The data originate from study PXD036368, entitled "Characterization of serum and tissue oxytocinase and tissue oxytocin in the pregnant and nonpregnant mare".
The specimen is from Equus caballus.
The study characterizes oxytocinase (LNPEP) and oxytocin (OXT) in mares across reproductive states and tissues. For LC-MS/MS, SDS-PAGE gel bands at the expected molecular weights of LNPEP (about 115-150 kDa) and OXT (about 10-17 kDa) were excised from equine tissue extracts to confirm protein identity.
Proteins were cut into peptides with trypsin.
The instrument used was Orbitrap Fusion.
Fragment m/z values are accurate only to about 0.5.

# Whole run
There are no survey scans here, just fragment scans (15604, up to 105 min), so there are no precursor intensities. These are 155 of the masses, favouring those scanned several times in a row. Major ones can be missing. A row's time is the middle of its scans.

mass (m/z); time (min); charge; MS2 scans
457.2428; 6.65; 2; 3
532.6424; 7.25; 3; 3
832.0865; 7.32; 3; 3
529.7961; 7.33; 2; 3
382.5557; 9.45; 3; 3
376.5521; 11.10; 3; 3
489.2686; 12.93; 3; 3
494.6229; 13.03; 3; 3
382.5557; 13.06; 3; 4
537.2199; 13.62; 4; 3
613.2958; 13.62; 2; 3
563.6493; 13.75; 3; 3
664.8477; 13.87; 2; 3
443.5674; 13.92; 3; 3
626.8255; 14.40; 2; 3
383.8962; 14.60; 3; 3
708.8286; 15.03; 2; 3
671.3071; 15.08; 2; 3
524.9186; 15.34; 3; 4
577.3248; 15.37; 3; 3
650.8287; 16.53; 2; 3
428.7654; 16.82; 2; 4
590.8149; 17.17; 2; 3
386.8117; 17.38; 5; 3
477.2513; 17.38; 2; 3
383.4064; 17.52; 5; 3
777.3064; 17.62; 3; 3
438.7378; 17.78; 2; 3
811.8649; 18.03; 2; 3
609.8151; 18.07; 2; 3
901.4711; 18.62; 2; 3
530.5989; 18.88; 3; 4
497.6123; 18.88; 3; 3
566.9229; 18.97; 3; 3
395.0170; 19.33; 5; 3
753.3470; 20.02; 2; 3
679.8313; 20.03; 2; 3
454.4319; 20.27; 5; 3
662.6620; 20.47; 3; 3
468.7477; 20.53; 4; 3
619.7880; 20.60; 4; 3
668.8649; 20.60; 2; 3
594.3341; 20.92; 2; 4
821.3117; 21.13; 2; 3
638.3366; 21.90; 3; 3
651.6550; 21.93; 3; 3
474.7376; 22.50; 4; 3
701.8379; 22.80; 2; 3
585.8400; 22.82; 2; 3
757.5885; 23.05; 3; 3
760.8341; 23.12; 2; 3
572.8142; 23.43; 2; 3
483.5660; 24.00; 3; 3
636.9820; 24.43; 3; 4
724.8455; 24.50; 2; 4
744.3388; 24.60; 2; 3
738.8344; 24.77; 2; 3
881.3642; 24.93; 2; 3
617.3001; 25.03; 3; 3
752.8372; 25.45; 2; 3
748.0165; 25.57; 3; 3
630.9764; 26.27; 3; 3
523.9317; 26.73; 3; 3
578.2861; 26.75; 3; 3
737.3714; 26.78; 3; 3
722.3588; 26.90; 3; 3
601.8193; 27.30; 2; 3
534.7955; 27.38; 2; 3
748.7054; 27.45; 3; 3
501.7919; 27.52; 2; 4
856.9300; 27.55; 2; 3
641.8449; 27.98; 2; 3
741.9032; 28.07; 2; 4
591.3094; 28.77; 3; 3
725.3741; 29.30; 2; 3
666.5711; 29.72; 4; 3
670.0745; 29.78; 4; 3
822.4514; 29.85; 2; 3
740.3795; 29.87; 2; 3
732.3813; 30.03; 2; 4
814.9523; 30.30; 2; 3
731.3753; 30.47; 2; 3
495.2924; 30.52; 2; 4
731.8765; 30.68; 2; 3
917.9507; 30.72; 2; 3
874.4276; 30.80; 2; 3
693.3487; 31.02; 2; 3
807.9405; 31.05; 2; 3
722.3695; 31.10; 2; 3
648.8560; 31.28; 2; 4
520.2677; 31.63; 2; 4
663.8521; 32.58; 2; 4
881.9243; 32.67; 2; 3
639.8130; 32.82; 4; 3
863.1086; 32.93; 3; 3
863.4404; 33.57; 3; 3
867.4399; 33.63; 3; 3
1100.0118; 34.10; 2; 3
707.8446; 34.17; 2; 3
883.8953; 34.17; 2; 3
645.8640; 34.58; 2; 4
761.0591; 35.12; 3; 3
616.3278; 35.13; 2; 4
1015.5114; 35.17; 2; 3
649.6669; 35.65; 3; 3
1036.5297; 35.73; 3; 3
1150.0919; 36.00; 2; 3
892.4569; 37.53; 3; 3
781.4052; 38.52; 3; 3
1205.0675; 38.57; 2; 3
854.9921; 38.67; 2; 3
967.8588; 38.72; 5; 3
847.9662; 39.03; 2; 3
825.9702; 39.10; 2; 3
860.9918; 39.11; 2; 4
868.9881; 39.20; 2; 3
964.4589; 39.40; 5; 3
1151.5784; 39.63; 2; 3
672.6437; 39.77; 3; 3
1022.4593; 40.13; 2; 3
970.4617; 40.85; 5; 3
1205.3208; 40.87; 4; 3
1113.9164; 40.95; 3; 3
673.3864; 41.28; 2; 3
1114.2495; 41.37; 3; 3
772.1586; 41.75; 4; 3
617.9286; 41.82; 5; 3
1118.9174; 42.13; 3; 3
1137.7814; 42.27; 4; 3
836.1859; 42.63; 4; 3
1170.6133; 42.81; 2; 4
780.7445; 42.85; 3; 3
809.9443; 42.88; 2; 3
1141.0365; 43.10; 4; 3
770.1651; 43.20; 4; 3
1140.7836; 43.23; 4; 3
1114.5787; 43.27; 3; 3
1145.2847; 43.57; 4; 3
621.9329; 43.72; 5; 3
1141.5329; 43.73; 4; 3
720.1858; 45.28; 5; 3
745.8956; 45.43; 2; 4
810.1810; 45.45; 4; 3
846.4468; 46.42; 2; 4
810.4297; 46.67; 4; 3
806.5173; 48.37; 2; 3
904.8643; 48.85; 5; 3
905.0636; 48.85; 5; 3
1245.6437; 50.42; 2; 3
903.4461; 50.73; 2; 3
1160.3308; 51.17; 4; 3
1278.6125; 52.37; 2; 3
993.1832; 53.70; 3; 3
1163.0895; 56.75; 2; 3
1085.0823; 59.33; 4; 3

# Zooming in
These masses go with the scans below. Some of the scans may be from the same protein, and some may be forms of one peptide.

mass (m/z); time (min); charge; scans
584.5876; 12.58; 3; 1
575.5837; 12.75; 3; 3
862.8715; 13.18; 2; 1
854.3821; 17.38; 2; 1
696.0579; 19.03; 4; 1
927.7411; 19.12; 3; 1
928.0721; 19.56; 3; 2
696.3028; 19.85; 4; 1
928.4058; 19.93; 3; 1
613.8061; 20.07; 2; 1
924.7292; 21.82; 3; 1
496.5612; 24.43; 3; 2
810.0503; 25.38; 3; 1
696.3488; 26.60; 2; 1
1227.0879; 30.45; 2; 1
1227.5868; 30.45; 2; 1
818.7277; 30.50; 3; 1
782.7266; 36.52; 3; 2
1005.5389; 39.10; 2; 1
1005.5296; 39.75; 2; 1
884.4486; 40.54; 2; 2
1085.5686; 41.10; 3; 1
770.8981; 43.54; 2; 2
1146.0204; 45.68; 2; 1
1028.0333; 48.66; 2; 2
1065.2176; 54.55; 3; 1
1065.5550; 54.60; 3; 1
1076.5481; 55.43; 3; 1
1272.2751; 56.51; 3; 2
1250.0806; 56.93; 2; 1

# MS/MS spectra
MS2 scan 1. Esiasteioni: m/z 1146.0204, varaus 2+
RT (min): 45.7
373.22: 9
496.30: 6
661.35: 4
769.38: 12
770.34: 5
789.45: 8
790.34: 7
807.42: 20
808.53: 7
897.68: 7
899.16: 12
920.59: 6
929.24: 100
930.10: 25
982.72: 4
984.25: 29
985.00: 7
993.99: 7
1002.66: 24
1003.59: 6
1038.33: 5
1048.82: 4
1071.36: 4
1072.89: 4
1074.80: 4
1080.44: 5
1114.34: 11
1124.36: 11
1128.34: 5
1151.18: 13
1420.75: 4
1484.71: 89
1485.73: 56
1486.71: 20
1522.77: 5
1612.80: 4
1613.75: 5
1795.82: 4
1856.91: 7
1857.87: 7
Peak annotations:
mz,ion
496.30,y4+
769.38,y6+ +C(+57.02)I
1484.71,y13+
1612.80,y14+ +Q
1856.91,y16+ +PF
929.24,y16++
1002.66,y17++ +F
807.42,b7+
1522.77,b14+
1795.82,b16+ +C(+57.02)I
661.35,b6-H2O+
789.45,b7-H2O+
770.34,y6+ isotope
808.53,b7+ isotope
1485.73,y13+ isotope
1613.75,y14+ isotope
1857.87,y16+ isotope
Best candidate: ESAFPFQPGSVM(+15.99)EVC(+57.02)ISFDK
Posterior probability: 0.90
Competing matches: nothing close

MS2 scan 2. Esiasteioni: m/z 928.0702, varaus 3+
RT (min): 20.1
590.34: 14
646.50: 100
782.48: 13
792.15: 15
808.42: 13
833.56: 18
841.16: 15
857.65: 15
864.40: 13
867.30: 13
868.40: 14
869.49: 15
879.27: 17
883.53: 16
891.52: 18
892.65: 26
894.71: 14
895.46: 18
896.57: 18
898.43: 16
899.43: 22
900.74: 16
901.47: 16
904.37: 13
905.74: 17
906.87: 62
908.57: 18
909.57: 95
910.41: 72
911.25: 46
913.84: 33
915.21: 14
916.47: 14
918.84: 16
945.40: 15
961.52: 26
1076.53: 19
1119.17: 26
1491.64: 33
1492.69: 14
Peak annotations:
mz,ion
590.34,y5+
904.37,y8+ +GAW
961.52,y9+ +G
1076.53,y10+ +D
646.50,y12++ +SK
833.56,y15++ +VC(+57.02)N(+0.98)
1119.17,y21++
792.15,y22+++ +H
841.16,y23+++ +M(+15.99)
879.27,y24+++ +N
1491.64,b13+
1492.69,b13+ isotope
Best candidate: FNM(+15.99)HGDANTIVC(+57.02)N(+0.98)SKDGGAWGTEQR
Posterior probability: 0.75
Competing matches: FNM(+15.99)HGDAN(+0.98)TIVC(+57.02)NSKDGGAWGTEQR 0.10; anything else 0.15
The site of the modification is ambiguous.

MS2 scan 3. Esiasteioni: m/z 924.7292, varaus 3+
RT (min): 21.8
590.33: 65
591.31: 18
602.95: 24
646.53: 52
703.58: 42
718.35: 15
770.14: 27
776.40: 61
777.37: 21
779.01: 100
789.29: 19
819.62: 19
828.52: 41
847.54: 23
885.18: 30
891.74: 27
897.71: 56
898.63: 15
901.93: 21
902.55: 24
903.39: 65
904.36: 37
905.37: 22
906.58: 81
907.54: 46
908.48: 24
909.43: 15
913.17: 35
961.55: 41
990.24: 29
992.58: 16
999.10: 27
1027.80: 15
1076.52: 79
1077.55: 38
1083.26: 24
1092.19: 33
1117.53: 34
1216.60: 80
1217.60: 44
Peak annotations:
mz,ion
590.33,y5+
776.40,y6+ +W
847.54,y7+ +A
961.55,y9+ +GG
1076.52,y10+ +D
602.95,y11++ +K
646.53,y12++ +S
703.58,y13++ +N
779.01,y14++ +C(+47.98)
828.52,y15++ +V
885.18,y16++ +I
992.58,y18++ +NT
718.35,b6+
789.29,b7+ +A
903.39,b8+ +N
1117.53,b10+ +TI
1216.60,b11+ +V
906.58,b16++
999.10,b19++ +GGA
1092.19,b20++ +W
819.62,y15-H2O++
591.31,y5+ isotope
777.37,y6+ isotope
904.36,b8+ isotope
1077.55,y10+ isotope
1217.60,b11+ isotope
Best candidate: FNM(+15.99)HGDANTIVC(+47.98)NSKDGGAWGTEQR
Posterior probability: 0.85
Competing matches: anything else 0.15

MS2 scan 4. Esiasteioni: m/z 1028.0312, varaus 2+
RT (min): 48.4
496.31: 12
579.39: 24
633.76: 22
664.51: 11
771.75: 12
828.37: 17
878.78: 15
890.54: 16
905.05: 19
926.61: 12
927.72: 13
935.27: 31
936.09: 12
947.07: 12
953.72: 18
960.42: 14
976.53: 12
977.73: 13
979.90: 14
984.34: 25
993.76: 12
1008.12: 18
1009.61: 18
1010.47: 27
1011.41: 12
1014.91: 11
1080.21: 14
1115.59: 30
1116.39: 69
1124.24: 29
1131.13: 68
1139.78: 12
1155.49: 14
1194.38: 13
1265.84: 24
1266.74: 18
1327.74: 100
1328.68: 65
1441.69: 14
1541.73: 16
Peak annotations:
mz,ion
1115.59,y9+
1327.74,y11+ +PD
664.51,y11++
1541.73,y13+ +TL
771.75,y13++
878.78,y15++ +TI
935.27,y16++ +L
496.31,b5-H2O+
1328.68,y11+ isotope
Best candidate: ADLTITLPDGYSFKFPNR
Posterior probability: 0.90
Competing matches: nothing close

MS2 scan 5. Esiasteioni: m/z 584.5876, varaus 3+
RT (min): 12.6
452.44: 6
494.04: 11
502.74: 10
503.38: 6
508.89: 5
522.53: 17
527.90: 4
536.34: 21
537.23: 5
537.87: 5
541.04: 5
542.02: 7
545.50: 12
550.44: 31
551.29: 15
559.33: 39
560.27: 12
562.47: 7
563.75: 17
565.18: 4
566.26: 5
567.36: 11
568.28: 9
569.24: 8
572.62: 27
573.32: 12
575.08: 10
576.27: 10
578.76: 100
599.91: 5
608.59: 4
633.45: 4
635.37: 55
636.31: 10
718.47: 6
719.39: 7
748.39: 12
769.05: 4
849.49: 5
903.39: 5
Peak annotations:
mz,ion
536.34,y4+
635.37,y5+ +V
748.39,y6+ +I
849.49,y7+ +T
718.47,b6+
903.39,b8+ +AN
452.44,b8++
502.74,b9++ +T
559.33,b10++ +I
494.04,b9-H2O++
550.44,b10-H2O++
578.76,precursor-H2O+++
537.23,y4+ isotope
636.31,y5+ isotope
Best candidate: FNM(+15.99)HGDANTIVC(+57.02)NS(+27.99)K
Posterior probability: 0.35
Competing matches: anything else 0.65

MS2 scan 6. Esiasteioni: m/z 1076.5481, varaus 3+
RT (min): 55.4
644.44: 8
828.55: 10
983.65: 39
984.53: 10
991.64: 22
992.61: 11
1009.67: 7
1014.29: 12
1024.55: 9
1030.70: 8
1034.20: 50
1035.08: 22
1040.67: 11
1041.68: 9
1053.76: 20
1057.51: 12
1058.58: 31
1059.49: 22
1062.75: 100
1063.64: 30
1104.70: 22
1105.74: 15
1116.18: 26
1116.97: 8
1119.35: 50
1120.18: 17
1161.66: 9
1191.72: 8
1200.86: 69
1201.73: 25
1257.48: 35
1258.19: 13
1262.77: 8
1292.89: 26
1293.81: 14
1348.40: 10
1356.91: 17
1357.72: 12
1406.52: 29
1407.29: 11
Peak annotations:
mz,ion
983.65,y18++
1034.20,y19++ +T
1062.75,y20++ +G
1119.35,y21++ +L
1200.86,y22++ +Y
1257.48,y23++ +L
1356.91,y25++ +QA
1406.52,y26++ +V
644.44,b6+
828.55,b8+ +AL
991.64,b9+ +Y
1104.70,b10+ +L
1161.66,b11+ +G
1262.77,b12+ +T
1053.76,y20-H2O++
1191.72,y22-H2O++
1292.89,y24++ or y11+
992.61,b9+ isotope
1105.74,b10+ isotope
Best candidate: FVGIVQALYLGTPASFEAAVEPFKPDADM(+15.99)K
Posterior probability: 0.90
Competing matches: nothing close

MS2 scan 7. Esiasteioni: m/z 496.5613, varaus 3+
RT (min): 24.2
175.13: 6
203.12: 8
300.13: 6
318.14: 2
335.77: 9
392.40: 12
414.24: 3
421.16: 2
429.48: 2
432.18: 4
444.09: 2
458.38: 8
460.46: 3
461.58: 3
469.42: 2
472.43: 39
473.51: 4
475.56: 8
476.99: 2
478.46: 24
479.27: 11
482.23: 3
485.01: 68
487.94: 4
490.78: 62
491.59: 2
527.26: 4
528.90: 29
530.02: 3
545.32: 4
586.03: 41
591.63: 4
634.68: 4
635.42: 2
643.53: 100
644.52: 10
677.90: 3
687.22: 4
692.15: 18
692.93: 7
Peak annotations:
mz,ion
335.77,y5++
392.40,y6++ +L
472.43,y7++ +C(+57.02)
528.90,y8++ +L
586.03,y9++ +N
643.53,y10++ +D
458.38,y11+++ +S
203.12,b2+ +DS
318.14,b3+ +D
432.18,b4+ +N
545.32,b5+ +L
478.46,b8++ +C(+57.02)LH
300.13,b3-H2O+
414.24,b4-H2O+
527.26,b5-H2O+
490.78,precursor-H2O+++
Best candidate: DSDNLC(+57.02)LHFNPR
Posterior probability: 0.99
Competing matches: nothing close

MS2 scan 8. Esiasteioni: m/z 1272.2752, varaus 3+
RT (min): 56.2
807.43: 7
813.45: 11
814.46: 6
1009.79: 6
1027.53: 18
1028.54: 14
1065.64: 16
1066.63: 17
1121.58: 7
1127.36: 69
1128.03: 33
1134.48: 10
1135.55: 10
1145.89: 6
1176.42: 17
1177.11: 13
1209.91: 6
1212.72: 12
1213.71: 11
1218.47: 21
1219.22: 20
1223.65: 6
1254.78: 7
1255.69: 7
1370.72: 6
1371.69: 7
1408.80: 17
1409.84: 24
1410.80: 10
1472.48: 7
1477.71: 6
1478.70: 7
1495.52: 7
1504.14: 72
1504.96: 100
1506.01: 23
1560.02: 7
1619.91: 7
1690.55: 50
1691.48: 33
Peak annotations:
mz,ion
813.45,y7+
1027.53,y9+ +TL
1009.79,y18++
1504.14,y27++
1127.36,y30+++ +PFQ
807.43,b7+
1223.65,y11-H2O+
1409.84,y25-H2O++
1128.03,b20-H2O++
1135.55,a11+
814.46,y7+ isotope
1028.54,y9+ isotope
Best candidate: ESAFPFQP(+15.99)GSVMEVC(+57.02)ISFDKADLTITLPDGYSFK isolated at M+2
Posterior probability: 0.35
Competing matches: ESAFPFQPGSVM(+15.99)EVC(+57.02)ISFDKADLTITLPDGYSFK isolated at M+2 0.25; anything else 0.40
The site of the modification is ambiguous.

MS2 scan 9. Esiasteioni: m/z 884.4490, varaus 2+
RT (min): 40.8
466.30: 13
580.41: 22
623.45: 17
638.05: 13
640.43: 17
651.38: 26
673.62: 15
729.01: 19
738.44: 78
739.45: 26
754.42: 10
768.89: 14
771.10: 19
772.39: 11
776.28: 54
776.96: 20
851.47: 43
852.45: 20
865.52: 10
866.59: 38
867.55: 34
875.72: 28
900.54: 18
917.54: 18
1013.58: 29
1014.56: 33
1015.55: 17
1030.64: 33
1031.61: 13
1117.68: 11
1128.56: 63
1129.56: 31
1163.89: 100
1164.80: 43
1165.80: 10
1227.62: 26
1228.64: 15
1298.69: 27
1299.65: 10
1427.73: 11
Peak annotations:
mz,ion
466.30,y4+
580.41,y5+ +N
651.38,y6+ +A
738.44,y7+ +S
851.47,y8+ +L
1014.56,y9+ +Y
1128.56,y10+ +N
1227.62,y11+ +V
1298.69,y12+ +A
1427.73,y13+ +E
771.10,y14++ +L
640.43,b6+
754.42,b7+ +N
917.54,b8+ +Y
1030.64,b9+ +L
1117.68,b10+ +S
623.45,b6-NH3+
900.54,b8-NH3+
1013.58,b9-NH3+
875.72,precursor-H2O++
739.45,y7+ isotope
852.45,y8+ isotope
1015.55,y9+ isotope
1031.61,b9+ isotope
1129.56,y10+ isotope
1228.64,y11+ isotope
1299.65,y12+ isotope
Best candidate: LNLEAVNYLSANGDFK
Posterior probability: 0.99
Competing matches: nothing close

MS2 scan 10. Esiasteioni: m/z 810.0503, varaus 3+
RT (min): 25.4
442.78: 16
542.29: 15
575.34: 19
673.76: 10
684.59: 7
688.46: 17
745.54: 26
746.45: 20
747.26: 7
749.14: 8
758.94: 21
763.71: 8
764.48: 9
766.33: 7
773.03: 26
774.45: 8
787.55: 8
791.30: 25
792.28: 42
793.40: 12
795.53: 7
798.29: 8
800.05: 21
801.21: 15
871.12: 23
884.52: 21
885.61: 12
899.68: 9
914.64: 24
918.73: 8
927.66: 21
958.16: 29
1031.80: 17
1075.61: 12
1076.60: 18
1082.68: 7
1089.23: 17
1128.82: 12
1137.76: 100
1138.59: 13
Peak annotations:
mz,ion
575.34,y7+
787.55,y9+ +VL
884.52,y10+ +P
442.78,y10++
1082.68,y12+ +PT
542.29,y12++
684.59,y14++ +RE
749.14,y15++ +E
914.64,y18++ +SDE
958.16,y19++ +S
1031.80,y20++ +F
1089.23,y21++ +D
1137.76,y22++ +P
758.94,y22+++
791.30,y23+++ +P
673.76,b12++
773.03,b14++ +PT
927.66,b17++ +PVL
1128.82,y22-H2O++
918.73,b17-H2O++
688.46,y8+ or b7+
871.12,b16++ or y17++
885.61,y10+ isotope
Best candidate: GPPDFSSDEEREPTPVLGSGAAGR
Posterior probability: 0.99
Competing matches: nothing close

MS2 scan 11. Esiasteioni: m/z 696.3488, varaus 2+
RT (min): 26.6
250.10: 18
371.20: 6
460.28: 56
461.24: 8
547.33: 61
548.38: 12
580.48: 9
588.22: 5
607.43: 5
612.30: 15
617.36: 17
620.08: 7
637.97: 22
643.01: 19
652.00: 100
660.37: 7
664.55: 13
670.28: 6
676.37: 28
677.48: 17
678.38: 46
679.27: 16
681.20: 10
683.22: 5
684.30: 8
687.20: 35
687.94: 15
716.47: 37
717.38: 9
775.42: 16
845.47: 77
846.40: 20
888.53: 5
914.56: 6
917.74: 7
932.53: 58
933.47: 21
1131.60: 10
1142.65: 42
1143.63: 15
Peak annotations:
mz,ion
250.10,y2+ +C(+57.02)A
460.28,y4+ +PL
547.33,y5+ +S
676.37,y6+ +E
775.42,y7+ +V
888.53,y8+ +I
1131.60,y10+ +DK
617.36,b5+
716.47,b6+ +V
845.47,b7+ +E
932.53,b8+ +S
1142.65,b10+ +PL
652.00,b11++ +C(+57.02)
914.56,b8-H2O+
687.20,precursor-H2O++
461.24,y4+ isotope
548.38,y5+ isotope
717.38,b6+ isotope
846.40,b7+ isotope
933.47,b8+ isotope
1143.63,b10+ isotope
Best candidate: LM(+15.99)DKIVESPLC(+57.02)A
Posterior probability: 0.99
Competing matches: nothing close

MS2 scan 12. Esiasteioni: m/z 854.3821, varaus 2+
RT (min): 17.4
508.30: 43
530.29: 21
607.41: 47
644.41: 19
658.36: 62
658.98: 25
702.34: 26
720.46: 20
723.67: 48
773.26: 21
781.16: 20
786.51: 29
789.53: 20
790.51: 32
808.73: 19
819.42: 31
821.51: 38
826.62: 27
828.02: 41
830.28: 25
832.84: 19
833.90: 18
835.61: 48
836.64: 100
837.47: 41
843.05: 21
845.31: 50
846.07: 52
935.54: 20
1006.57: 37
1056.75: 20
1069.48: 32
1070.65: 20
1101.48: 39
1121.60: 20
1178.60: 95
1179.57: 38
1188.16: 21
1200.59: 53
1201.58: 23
Peak annotations:
mz,ion
508.30,y4+
607.41,y5+ +V
720.46,y6+ +I
821.51,y7+ +T
935.54,y8+ +N
1006.57,y9+ +A
1121.60,y10+ +D
1178.60,y11+ +G
658.36,y12++ +H
781.16,y14++ +NM
530.29,b4+
702.34,b6+ +GD
773.26,b7+ +A
1101.48,b10+ +NTI
1200.59,b11+ +V
845.31,precursor-H2O++
1179.57,y11+ isotope
1201.58,b11+ isotope
Best candidate: FNMHGDANTIVC(+57.02)NSK
Posterior probability: 0.99
Competing matches: nothing close

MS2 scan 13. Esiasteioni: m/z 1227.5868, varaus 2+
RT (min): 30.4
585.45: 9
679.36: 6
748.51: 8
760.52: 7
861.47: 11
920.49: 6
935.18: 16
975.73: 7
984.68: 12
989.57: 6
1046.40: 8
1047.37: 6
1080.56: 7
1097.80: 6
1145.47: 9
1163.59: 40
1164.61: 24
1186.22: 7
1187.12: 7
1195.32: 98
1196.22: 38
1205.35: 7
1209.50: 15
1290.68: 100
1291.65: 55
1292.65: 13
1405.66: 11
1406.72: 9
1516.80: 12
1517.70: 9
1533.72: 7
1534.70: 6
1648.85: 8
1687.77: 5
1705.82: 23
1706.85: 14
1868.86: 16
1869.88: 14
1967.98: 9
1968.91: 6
Peak annotations:
mz,ion
760.52,y6+
861.47,y7+ +T
989.57,y8+ +Q
1046.40,y9+ +G
1290.68,y11+ +PM(+15.99)
1405.66,y12+ +D
1533.72,y13+ +Q
1648.85,y14+ +D
1705.82,y15+ +G
1868.86,y16+ +Y
935.18,y16++
1967.98,y17+ +V
984.68,y17++
585.45,b6+
748.51,b7+ +Y
920.49,b9+ +GD
1163.59,b11+ +QD
1516.80,y13-NH3+
1687.77,y15-H2O+
975.73,y17-H2O++
1164.61,b11+ isotope
1291.65,y11+ isotope
1406.72,y12+ isotope
1517.70,y13-NH3+ isotope
1534.70,y13+ isotope
1706.85,y15+ isotope
1869.88,y16+ isotope
1968.91,y17+ isotope
Best candidate: TSALIVYGDQDPM(+15.99)GQTSFEHLK isolated at M+1
Posterior probability: 0.75
Competing matches: TSALIVYGDQDP(+15.99)MGQTSFEHLK isolated at M+1 0.20
The site of the modification is ambiguous.

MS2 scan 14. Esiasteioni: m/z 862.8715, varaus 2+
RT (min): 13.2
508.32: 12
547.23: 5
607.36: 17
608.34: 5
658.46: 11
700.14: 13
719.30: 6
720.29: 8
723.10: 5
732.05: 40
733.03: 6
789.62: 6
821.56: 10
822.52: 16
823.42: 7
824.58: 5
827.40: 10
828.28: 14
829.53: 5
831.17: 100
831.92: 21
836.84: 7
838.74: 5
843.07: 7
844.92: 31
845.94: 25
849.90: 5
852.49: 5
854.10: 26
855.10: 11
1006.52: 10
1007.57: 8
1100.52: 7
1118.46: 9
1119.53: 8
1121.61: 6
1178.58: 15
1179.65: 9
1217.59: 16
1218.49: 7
Compared with scan 12, this peptide measures about 16.98 Da heavier. Shared peaks include scan 12's y4+, y5+, y6+, y7+, y9+, y10+, y11+ and y12++. Moved by the same mass: that scan's b4+ to 547.23, b6+ to 719.30, b10+ to 1118.46, b11+ to 1217.59.
Peak annotations:
mz,ion
508.32,y4+
607.36,y5+ +V
720.29,y6+ +I
821.56,y7+ +T
1006.52,y9+ +AN
1121.61,y10+ +D
1178.58,y11+ +G
658.46,y12++ +H
732.05,y13++ +M(+15.99)
547.23,b4+
719.30,b6+ +GD
1118.46,b10+
1217.59,b11+ +V
1100.52,b10-H2O+
854.10,precursor-H2O++
608.34,y5+ isotope
1007.57,y9+ isotope
1119.53,b10+ isotope
1179.65,y11+ isotope
1218.49,b11+ isotope
Best candidate: FN(+0.98)M(+15.99)HGDANTIVC(+57.02)NSK
Posterior probability: 0.98
Competing matches: nothing close

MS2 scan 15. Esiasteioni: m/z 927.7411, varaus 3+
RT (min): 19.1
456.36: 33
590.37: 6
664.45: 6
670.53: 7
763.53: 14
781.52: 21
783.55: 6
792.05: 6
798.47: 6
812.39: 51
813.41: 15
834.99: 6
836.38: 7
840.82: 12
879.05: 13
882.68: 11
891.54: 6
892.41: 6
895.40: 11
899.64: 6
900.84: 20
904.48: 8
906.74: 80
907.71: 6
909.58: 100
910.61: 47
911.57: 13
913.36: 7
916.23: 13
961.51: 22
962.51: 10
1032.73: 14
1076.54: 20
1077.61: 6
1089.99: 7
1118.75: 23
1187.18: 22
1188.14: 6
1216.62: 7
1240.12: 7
Relative to scan 3, the neutral mass is about 9.04 Da heavier. Shared peaks include scan 3's b11+, y5+, y9+ and y10+. Shifted by that mass, divided by the ion's charge: scan 3's y14++ to 783.55.
Peak annotations:
mz,ion
590.37,y5+
904.48,y8+ +GAW
961.51,y9+ +G
1076.54,y10+ +D
783.55,y14++
1032.73,y19++
1089.99,y20++ +D
1118.75,y21++ +G
1187.18,y22++ +H
792.05,y22+++
840.82,y23+++ +M(+15.99)
879.05,y24+++ +N
1216.62,b11+
1240.12,b23++
962.51,y9+ isotope
1077.61,y10+ isotope
Best candidate: FNM(+15.99)HGDANTIVC(+57.02)NSKDGGAWGTEQR
Posterior probability: 0.90
Competing matches: nothing close

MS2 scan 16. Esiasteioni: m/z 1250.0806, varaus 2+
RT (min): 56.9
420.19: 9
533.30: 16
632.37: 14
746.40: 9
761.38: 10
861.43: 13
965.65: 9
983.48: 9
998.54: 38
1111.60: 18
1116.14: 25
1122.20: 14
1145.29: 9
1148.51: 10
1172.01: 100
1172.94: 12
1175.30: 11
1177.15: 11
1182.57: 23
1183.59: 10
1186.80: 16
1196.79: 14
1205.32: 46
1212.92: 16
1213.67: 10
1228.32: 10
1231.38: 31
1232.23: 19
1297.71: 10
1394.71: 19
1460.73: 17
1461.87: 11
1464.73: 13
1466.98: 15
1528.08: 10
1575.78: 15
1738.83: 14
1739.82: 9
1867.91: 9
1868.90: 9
Peak annotations:
mz,ion
746.40,y6+
861.43,y7+ +D
998.54,y8+ +H
1111.60,y9+ +I
1182.57,y10+ +A
1297.71,y11+ +D
1460.73,y12+ +Y
1575.78,y13+ +D
1738.83,y14+ +Y
1867.91,y15+ +E
1122.20,y18++ +YIV
420.19,b3+ +(+42.01)-VDY
533.30,b4+ +I
632.37,b5+ +V
761.38,b6+ +E
1183.59,y10+ isotope
1461.87,y12+ isotope
1739.82,y14+ isotope
Best candidate: (+42.01)-VDYIVEYDYDAIHDDELTIR
Posterior probability: 0.99
Competing matches: nothing close

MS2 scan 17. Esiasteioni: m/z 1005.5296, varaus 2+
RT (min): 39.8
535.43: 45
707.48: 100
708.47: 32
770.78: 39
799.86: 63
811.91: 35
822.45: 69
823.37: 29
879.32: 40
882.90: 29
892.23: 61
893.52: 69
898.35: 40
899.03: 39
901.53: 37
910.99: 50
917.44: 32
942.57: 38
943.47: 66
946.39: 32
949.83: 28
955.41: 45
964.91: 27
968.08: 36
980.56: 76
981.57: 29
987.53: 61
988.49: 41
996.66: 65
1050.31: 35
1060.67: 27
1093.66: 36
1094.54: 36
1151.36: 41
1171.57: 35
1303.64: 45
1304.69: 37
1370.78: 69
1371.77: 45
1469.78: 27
Against scan 9, the neutral mass is about 242.16 Da heavier. Recurring here: that scan's b8+. Shifted by that mass: that scan's y5+ to 822.45 (y7+ here), y6+ to 893.52 (y8+ here), y7+ to 980.56 (y9+ here), y8+ to 1093.66 (y10+ here), y10+ to 1370.78 (y12+ here).
Peak annotations:
mz,ion
535.43,y4+
707.48,y6+ +GD
822.45,y7+ +N(+0.98)
893.52,y8+ +A
980.56,y9+ +S
1093.66,y10+ +L
1370.78,y12+ +NY
1469.78,y13+ +V
892.23,y16++ +LEA
917.44,b8+
1303.64,b12+
882.90,y16-H2O++
996.66,precursor-H2O++
708.47,y6+ isotope
823.37,y7+ isotope
981.57,y9+ isotope
1304.69,b12+ isotope
1371.77,y12+ isotope
Best candidate: LNLEAVNYLSAN(+0.98)GDFKIK
Posterior probability: 0.95
Competing matches: nothing close

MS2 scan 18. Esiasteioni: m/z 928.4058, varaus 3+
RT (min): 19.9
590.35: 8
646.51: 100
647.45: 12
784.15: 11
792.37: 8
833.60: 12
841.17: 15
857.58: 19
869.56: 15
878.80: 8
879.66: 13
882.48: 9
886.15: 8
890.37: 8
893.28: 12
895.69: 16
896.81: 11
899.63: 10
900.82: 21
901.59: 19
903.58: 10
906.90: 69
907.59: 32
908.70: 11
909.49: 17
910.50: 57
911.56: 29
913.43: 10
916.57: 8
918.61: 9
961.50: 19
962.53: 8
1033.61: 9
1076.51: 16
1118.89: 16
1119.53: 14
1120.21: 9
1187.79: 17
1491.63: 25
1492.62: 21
Peak annotations:
mz,ion
590.35,y5+
961.50,y9+
1076.51,y10+ +D
646.51,y12++ +SK
784.15,y14++ +C(+57.02)N(+0.98)
833.60,y15++ +V
890.37,y16++ +I
1118.89,y21++
1187.79,y22++ +H
792.37,y22+++
841.17,y23+++ +M(+15.99)
1491.63,b13+
962.53,y9+ isotope
1492.62,b13+ isotope
Best candidate: FNM(+15.99)HGDANTIVC(+57.02)N(+0.98)SKDGGAWGTEQR isolated at M+1
Posterior probability: 0.50
Competing matches: anything else 0.50

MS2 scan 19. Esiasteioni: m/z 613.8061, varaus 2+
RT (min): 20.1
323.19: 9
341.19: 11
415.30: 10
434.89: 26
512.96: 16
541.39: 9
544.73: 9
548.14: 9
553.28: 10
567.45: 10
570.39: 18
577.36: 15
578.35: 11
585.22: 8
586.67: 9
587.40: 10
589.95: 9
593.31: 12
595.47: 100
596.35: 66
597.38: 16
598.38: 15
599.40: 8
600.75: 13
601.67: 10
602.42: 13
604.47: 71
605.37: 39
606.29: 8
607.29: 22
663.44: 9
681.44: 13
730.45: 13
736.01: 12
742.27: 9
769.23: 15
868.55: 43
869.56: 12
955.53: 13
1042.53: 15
Peak annotations:
mz,ion
868.55,y7+
434.89,y7++
955.53,y8+ +S
1042.53,y9+ +S
570.39,y10++ +P
341.19,b4-H2O+
604.47,precursor-H2O++
869.56,y7+ isotope
Best candidate: SPSSPYNLAYK
Posterior probability: 0.90
Competing matches: nothing close

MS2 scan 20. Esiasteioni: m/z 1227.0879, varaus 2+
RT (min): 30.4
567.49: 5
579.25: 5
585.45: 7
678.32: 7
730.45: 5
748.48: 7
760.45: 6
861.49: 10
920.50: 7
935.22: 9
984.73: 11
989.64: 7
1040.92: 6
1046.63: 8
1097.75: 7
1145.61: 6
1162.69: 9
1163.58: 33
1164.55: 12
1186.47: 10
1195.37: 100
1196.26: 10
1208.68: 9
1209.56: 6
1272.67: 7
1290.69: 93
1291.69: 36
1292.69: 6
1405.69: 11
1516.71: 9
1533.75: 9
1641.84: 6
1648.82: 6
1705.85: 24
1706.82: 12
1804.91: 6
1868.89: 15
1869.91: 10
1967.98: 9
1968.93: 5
Peak annotations:
mz,ion
760.45,y6+
861.49,y7+ +T
989.64,y8+ +Q
1046.63,y9+ +G
1290.69,y11+ +PM(+15.99)
1405.69,y12+ +D
1533.75,y13+ +Q
1648.82,y14+ +D
1705.85,y15+ +G
1868.89,y16+ +Y
935.22,y16++
1967.98,y17+ +V
984.73,y17++
1040.92,y18++ +I
585.45,b6+
748.48,b7+ +Y
920.50,b9+ +GD
1163.58,b11+ +QD
1272.67,y11-H2O+
1516.71,y13-NH3+
567.49,b6-H2O+
730.45,b7-H2O+
1145.61,b11-H2O+
1164.55,b11+ isotope
1291.69,y11+ isotope
1706.82,y15+ isotope
1869.91,y16+ isotope
1968.93,y17+ isotope
Best candidate: TSALIVYGDQDPM(+15.99)GQTSFEHLK
Posterior probability: 0.99
Competing matches: nothing close

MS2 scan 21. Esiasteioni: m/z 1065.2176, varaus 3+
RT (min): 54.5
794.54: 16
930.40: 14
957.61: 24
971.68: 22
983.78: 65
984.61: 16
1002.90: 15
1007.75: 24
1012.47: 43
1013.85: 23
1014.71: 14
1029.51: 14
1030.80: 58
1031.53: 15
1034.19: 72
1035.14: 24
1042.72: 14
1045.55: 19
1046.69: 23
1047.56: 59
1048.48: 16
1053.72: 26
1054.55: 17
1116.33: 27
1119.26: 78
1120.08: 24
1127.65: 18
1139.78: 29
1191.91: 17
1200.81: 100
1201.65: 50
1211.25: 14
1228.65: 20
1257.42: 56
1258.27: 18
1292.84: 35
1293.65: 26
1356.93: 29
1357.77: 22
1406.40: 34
Peak annotations:
mz,ion
983.78,y18++
1034.19,y19++ +T
1119.26,y21++ +LG
1200.81,y22++ +Y
1257.42,y23++ +L
1292.84,y24++ +A
1406.40,y26++ +VQ
794.54,b8+
957.61,b9+ +Y
1127.65,b11+ +LG
1228.65,b12+ +T
1031.53,y9-NH3+
1053.72,b10-NH3+ or y20-H2O++
1356.93,y25++ or b26-H2O++
Best candidate: LVGIVQALYLGTP(+15.99)ASFEAAVEPFKPDADMK
Posterior probability: 0.50
Competing matches: LVGIVQALYLGTPASFEAAVEPFKPDADM(+15.99)K 0.30; anything else 0.20
The site of the modification is ambiguous.

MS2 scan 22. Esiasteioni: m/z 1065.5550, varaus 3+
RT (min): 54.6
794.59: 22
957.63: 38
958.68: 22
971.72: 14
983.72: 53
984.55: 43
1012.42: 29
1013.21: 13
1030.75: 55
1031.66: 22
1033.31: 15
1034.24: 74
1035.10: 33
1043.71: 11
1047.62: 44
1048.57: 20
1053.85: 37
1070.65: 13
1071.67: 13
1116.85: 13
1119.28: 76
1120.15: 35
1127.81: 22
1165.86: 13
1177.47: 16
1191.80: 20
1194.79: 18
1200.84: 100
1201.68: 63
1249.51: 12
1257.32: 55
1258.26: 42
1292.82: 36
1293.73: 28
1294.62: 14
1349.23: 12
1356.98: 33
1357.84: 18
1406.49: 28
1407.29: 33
Peak annotations:
mz,ion
1177.47,y10+
983.72,y18++
1034.24,y19++ +T
1119.28,y21++ +LG
1200.84,y22++ +Y
1257.32,y23++ +L
1292.82,y24++ +A
1356.98,y25++ +Q
1406.49,y26++ +V
794.59,b8+
957.63,b9+ +Y
1070.65,b10+ +L
1127.81,b11+ +G
1191.80,y22-H2O++
958.68,b9+ isotope
Best candidate: LVGIVQALYLGTP(+15.99)ASFEAAVEPFKPDADMK isolated at M+1
Posterior probability: 0.75
Competing matches: LVGIVQALYLGTPASFEAAVEPFKPDADM(+15.99)K isolated at M+1 0.10; anything else 0.15
The site of the modification is ambiguous.

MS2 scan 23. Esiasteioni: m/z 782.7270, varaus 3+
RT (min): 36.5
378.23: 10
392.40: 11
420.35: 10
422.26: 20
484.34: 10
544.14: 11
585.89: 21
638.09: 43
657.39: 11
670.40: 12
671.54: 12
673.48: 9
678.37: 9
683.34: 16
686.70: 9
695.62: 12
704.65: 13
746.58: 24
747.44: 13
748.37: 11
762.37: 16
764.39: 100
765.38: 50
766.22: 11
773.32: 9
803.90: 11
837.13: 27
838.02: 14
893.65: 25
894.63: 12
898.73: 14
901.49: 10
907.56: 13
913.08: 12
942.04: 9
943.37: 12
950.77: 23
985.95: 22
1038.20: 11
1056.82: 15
Compared with scan 7, the neutral mass is about 858.50 Da heavier. The peaks in common include that scan's y6++ and y9++. Moved by the same mass, divided by the ion's charge: that scan's b8++ to 907.56 (b16++ here).
Peak annotations:
mz,ion
670.40,y5+
392.40,y6++ +L
943.37,y7+ +C(+57.02)
585.89,y9++ +NL
837.13,y14++
893.65,y15++ +L
950.77,y16++ +N
907.56,b16++
1038.20,b18++ +FN
657.39,b6-NH3+
1056.82,y18++ or y8+
Best candidate: SFVLNLGKDSDNLC(+57.02)LHFNPR
Posterior probability: 0.99
Competing matches: nothing close

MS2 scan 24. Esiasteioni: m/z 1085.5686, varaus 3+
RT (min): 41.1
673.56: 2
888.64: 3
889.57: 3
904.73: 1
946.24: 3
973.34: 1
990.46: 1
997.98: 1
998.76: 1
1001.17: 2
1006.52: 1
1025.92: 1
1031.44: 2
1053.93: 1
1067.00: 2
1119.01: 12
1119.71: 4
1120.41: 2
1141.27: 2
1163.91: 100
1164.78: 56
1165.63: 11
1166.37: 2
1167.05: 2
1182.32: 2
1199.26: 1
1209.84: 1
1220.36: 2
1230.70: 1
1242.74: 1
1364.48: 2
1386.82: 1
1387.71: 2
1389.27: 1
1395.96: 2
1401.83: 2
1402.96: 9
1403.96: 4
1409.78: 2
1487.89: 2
Peak annotations: no assignments
Best candidate: not identified

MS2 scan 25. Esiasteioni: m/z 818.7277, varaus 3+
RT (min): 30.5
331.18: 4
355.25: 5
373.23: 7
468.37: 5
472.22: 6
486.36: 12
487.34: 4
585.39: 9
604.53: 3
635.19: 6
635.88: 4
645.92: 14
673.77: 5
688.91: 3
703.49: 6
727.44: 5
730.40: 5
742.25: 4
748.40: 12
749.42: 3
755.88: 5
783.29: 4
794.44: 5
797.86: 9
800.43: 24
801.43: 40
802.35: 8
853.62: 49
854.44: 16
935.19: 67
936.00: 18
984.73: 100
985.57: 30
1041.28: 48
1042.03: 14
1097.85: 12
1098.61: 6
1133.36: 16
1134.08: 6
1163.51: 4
Peak annotations:
mz,ion
645.92,y11++
703.49,y12++ +D
853.62,y15++ +GDQ
935.19,y16++ +Y
984.73,y17++ +V
1041.28,y18++ +I
1133.36,y20++ +AL
755.88,y20+++
373.23,b4+
486.36,b5+ +I
585.39,b6+ +V
748.40,b7+ +Y
1163.51,b11+
355.25,b4-H2O+
468.37,b5-H2O+
730.40,b7-H2O+
1097.85,y19++ or b20++
487.34,b5+ isotope
749.42,b7+ isotope
Best candidate: TSALIVYGDQDPM(+15.99)GQTSFEHLK isolated at M+1
Posterior probability: 0.80
Competing matches: TSALIVYGDQDP(+15.99)MGQTSFEHLK isolated at M+1 0.10
The site of the modification is ambiguous.

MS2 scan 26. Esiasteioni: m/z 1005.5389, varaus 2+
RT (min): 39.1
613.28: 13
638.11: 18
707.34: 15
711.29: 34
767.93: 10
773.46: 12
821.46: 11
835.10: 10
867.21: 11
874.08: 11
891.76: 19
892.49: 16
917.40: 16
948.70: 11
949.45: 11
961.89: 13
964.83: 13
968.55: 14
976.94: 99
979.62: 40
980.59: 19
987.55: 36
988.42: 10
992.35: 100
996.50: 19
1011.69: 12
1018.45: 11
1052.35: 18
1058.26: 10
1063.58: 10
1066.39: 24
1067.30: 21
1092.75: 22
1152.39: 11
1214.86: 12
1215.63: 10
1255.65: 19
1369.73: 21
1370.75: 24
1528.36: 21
Peak annotations:
mz,ion
707.34,y6+
821.46,y7+ +N
892.49,y8+ +A
979.62,y9+ +S
1092.75,y10+ +L
1255.65,y11+ +Y
1369.73,y12+ +N
835.10,y15++ +EAV
891.76,y16++ +L
948.70,y17++ +N
917.40,b8+
980.59,y9+ isotope
Best candidate: LNLEAVNYLSANGDFKIK isolated at M+1
Posterior probability: 0.99
Competing matches: nothing close

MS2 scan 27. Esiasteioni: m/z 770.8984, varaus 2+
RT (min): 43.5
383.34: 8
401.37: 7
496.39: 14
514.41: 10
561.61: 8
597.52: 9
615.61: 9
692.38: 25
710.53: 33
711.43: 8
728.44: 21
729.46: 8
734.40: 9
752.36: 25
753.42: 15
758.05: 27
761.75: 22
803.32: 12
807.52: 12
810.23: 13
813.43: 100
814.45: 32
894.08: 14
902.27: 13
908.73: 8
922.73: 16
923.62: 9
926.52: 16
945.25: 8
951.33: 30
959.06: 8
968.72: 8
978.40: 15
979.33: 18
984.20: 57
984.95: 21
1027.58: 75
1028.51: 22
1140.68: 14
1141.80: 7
Peak annotations:
mz,ion
813.43,y7+
926.52,y8+ +L
1027.58,y9+ +T
1140.68,y10+ +I
401.37,b4+
728.44,b7+ +ITL
383.34,b4-H2O+
496.39,b5-H2O+
597.52,b6-H2O+
710.53,b7-H2O+
807.52,b8-H2O+
514.41,b5+ or y9++
761.75,precursor-H2O++
711.43,b7-H2O+ isotope
729.46,b7+ isotope
814.45,y7+ isotope
1028.51,y9+ isotope
1141.80,y10+ isotope
Best candidate: ADLTITLPDGYSFK
Posterior probability: 0.90
Competing matches: nothing close

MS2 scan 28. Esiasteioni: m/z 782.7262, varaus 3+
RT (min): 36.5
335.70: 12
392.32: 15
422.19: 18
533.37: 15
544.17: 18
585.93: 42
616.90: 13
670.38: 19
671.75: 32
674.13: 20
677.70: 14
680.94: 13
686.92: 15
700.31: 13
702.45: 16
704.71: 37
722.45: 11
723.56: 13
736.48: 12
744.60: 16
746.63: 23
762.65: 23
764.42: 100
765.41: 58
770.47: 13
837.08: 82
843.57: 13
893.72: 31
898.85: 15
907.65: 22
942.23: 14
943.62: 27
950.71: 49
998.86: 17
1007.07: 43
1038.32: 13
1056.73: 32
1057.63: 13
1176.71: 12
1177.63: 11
Same precursor as scan 23 and at about the same time. The peaks in common include scan 23's b18++, y5+, y6++, y7+, y9++, y14++, y15++ and y16++.
Peak annotations:
mz,ion
533.37,y4+
670.38,y5+ +H
335.70,y5++
392.32,y6++ +L
943.62,y7+ +C(+57.02)
585.93,y9++ +NL
686.92,y11++ +SD
744.60,y12++ +D
837.08,y14++ +GK
893.72,y15++ +L
950.71,y16++ +N
1007.07,y17++ +L
671.75,y17+++
1176.71,b11+
702.45,b13++ +NL
907.65,b16++ +C(+57.02)LH
1038.32,b18++ +FN
1056.73,y8+ or y18++
1177.63,b11+ isotope
Best candidate: SFVLNLGKDSDNLC(+57.02)LHFNPR
Posterior probability: 0.99
Competing matches: nothing close

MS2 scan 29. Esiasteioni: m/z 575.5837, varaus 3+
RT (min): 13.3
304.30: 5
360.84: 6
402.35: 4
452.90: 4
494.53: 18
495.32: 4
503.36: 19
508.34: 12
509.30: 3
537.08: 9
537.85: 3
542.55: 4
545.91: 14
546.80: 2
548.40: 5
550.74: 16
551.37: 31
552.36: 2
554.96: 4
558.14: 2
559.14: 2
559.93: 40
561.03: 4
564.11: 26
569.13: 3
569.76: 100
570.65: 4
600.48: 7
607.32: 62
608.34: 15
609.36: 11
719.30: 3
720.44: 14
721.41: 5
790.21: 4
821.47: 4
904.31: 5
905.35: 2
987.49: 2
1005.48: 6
Same neutral mass as scan 14, at another charge and at about the same time. Shared peaks include that scan's b6+, y4+, y5+, y6+ and y7+.
Peak annotations:
mz,ion
508.34,y4+
607.32,y5+ +V
304.30,y5++
720.44,y6+ +I
821.47,y7+ +T
719.30,b6+
904.31,b8+ +AN
452.90,b8++
1005.48,b9+ +T
503.36,b9++
559.93,b10++ +I
987.49,b9-H2O+
550.74,b10-H2O++
569.76,precursor-H2O+++
509.30,y4+ isotope
608.34,y5+ isotope
721.41,y6+ isotope
905.35,b8+ isotope
Best candidate: FN(+0.98)M(+15.99)HGDANTIVC(+57.02)NSK
Posterior probability: 0.85
Competing matches: FNM(+15.99)HGDAN(+0.98)TIVC(+57.02)NSK 0.10
The site of the modification is ambiguous.

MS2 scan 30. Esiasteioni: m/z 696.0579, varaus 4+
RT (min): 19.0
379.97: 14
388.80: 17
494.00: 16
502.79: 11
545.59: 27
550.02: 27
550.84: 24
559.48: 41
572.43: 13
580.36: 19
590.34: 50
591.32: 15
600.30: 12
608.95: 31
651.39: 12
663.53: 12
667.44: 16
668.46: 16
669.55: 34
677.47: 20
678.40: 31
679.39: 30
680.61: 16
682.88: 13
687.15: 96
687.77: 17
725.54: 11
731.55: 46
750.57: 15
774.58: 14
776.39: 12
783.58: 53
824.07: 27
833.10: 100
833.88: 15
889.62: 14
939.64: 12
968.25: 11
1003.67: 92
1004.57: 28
Relative to scan 3, the neutral mass is about 9.04 Da heavier. The peaks in common include scan 3's y5+ and y6+. Moved by the same mass, divided by the ion's charge: that scan's b19++ to 1003.67, y14++ to 783.58, y15++ to 833.10, y16++ to 889.62.
Peak annotations:
mz,ion
590.34,y5+
776.39,y6+ +W
388.80,y6++
783.58,y14++
833.10,y15++ +V
889.62,y16++ +I
502.79,b9++
559.48,b10++ +I
608.95,b11++ +V
939.64,b17++
968.25,b18++ +G
1003.67,b19++ +A
669.55,b19+++
731.55,b20+++ +W
750.57,b21+++ +G
591.32,y5+ isotope
Best candidate: FNM(+15.99)HGDANTIVC(+57.02)NSKDGGAWGTEQR
Posterior probability: 0.90
Competing matches: nothing close

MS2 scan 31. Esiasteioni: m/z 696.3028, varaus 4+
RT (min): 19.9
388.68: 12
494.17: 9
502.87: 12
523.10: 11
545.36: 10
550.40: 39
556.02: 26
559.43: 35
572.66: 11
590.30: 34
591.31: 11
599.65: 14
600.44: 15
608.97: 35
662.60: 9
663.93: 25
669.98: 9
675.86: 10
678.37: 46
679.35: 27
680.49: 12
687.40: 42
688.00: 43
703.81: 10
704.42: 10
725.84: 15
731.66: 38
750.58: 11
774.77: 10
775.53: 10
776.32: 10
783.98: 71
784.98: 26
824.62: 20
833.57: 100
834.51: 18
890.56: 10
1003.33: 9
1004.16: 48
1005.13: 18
Against scan 30, this peptide measures about 0.98 Da heavier. The peaks in common include that scan's b10++, b11++, b19++, b20+++, y5+, y6++, y14++ and y15++.
Peak annotations:
mz,ion
590.30,y5+
388.68,y6++ +W
703.81,y13++
783.98,y14++ +C(+57.02)
523.10,y14+++
833.57,y15++ +V
556.02,y15+++
502.87,b9++
559.43,b10++ +I
608.97,b11++ +V
1004.16,b19++
731.66,b20+++ +W
591.31,y5+ isotope
Best candidate: FNM(+15.99)HGDANTIVC(+57.02)N(+0.98)SKDGGAWGTEQR
Posterior probability: 0.70
Competing matches: anything else 0.30

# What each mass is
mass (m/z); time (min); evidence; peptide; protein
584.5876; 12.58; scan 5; FNM(+15.99)HGDANTIVC(+57.02)NS(+27.99)K (only a guess); Galectin (A0A9L0RP68), if the peptide is right
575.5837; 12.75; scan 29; FN(+0.98)M(+15.99)HGDANTIVC(+57.02)NSK (site uncertain); Galectin (A0A9L0RP68)
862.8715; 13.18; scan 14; FN(+0.98)M(+15.99)HGDANTIVC(+57.02)NSK; Galectin (A0A9L0RP68)
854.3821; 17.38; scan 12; FNMHGDANTIVC(+57.02)NSK; Galectin (A0A9L0RP68)
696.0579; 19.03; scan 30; FNM(+15.99)HGDANTIVC(+57.02)NSKDGGAWGTEQR; Galectin (A0A9L0RP68)
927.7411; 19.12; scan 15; FNM(+15.99)HGDANTIVC(+57.02)NSKDGGAWGTEQR; Galectin (A0A9L0RP68)
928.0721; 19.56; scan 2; FNM(+15.99)HGDANTIVC(+57.02)N(+0.98)SKDGGAWGTEQR (uncertain); Galectin (A0A9L0RP68), if the peptide is right
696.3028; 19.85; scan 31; FNM(+15.99)HGDANTIVC(+57.02)N(+0.98)SKDGGAWGTEQR (uncertain); Galectin (A0A9L0RP68), if the peptide is right
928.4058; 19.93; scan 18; FNM(+15.99)HGDANTIVC(+57.02)N(+0.98)SKDGGAWGTEQR isolated at M+1 (only a guess); Galectin (A0A9L0RP68), if the peptide is right
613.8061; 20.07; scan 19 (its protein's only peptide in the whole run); SPSSPYNLAYK; ATP6AP2 (rests on one peptide)
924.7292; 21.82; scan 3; FNM(+15.99)HGDANTIVC(+47.98)NSKDGGAWGTEQR; Galectin (A0A9L0RP68)
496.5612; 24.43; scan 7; DSDNLC(+57.02)LHFNPR; Galectin (A0A9L0RP68)
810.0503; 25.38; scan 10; GPPDFSSDEEREPTPVLGSGAAGR; TMPO
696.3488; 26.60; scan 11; LM(+15.99)DKIVESPLC(+57.02)A; SCGB1A1A
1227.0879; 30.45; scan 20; TSALIVYGDQDPM(+15.99)GQTSFEHLK; ABHD14B
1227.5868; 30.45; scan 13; TSALIVYGDQDPM(+15.99)GQTSFEHLK isolated at M+1 (site uncertain); ABHD14B
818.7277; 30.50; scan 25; TSALIVYGDQDPM(+15.99)GQTSFEHLK isolated at M+1 (site uncertain); ABHD14B
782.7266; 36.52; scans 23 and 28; SFVLNLGKDSDNLC(+57.02)LHFNPR; Galectin (A0A9L0RP68)
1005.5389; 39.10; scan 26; LNLEAVNYLSANGDFKIK isolated at M+1; Galectin (A0A9L0RP68)
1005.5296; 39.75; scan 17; LNLEAVNYLSAN(+0.98)GDFKIK; Galectin (A0A9L0RP68)
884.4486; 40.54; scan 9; LNLEAVNYLSANGDFK; Galectin (A0A9L0RP68)
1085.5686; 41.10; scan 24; no label; -
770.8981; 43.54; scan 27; ADLTITLPDGYSFK; Galectin (A0A9L0RP68)
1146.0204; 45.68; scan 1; ESAFPFQPGSVM(+15.99)EVC(+57.02)ISFDK; Galectin (A0A9L0RP68)
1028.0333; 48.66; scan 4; ADLTITLPDGYSFKFPNR; Galectin (A0A9L0RP68)
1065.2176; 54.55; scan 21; LVGIVQALYLGTP(+15.99)ASFEAAVEPFKPDADMK (uncertain); SCGB1A1A, if the peptide is right
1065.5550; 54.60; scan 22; LVGIVQALYLGTP(+15.99)ASFEAAVEPFKPDADMK isolated at M+1 (site uncertain); SCGB1A1A
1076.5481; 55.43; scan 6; FVGIVQALYLGTPASFEAAVEPFKPDADM(+15.99)K; a variant or close relative of SCGB1A1A
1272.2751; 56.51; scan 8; ESAFPFQP(+15.99)GSVMEVC(+57.02)ISFDKADLTITLPDGYSFK isolated at M+2 (only a guess); Galectin (A0A9L0RP68), if the peptide is right
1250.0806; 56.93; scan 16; (+42.01)-VDYIVEYDYDAIHDDELTIR; CD2AP

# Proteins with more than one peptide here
- Scans 1, 3, 4, 7, 9, 12, 14, 15, 17, 23, 26, 27, 28, 29 and 30: 9 peptides of Galectin (A0A9L0RP68). These scans cover residues 30-130 of its 149 residues. Scans 2, 5, 8, 18 and 31 may belong here too.
- Scans 6, 11 and 22: 3 peptides of Uteroglobin (SCGB1A1A, I1VZ96) or of its close relatives. Scan 21 may belong here too.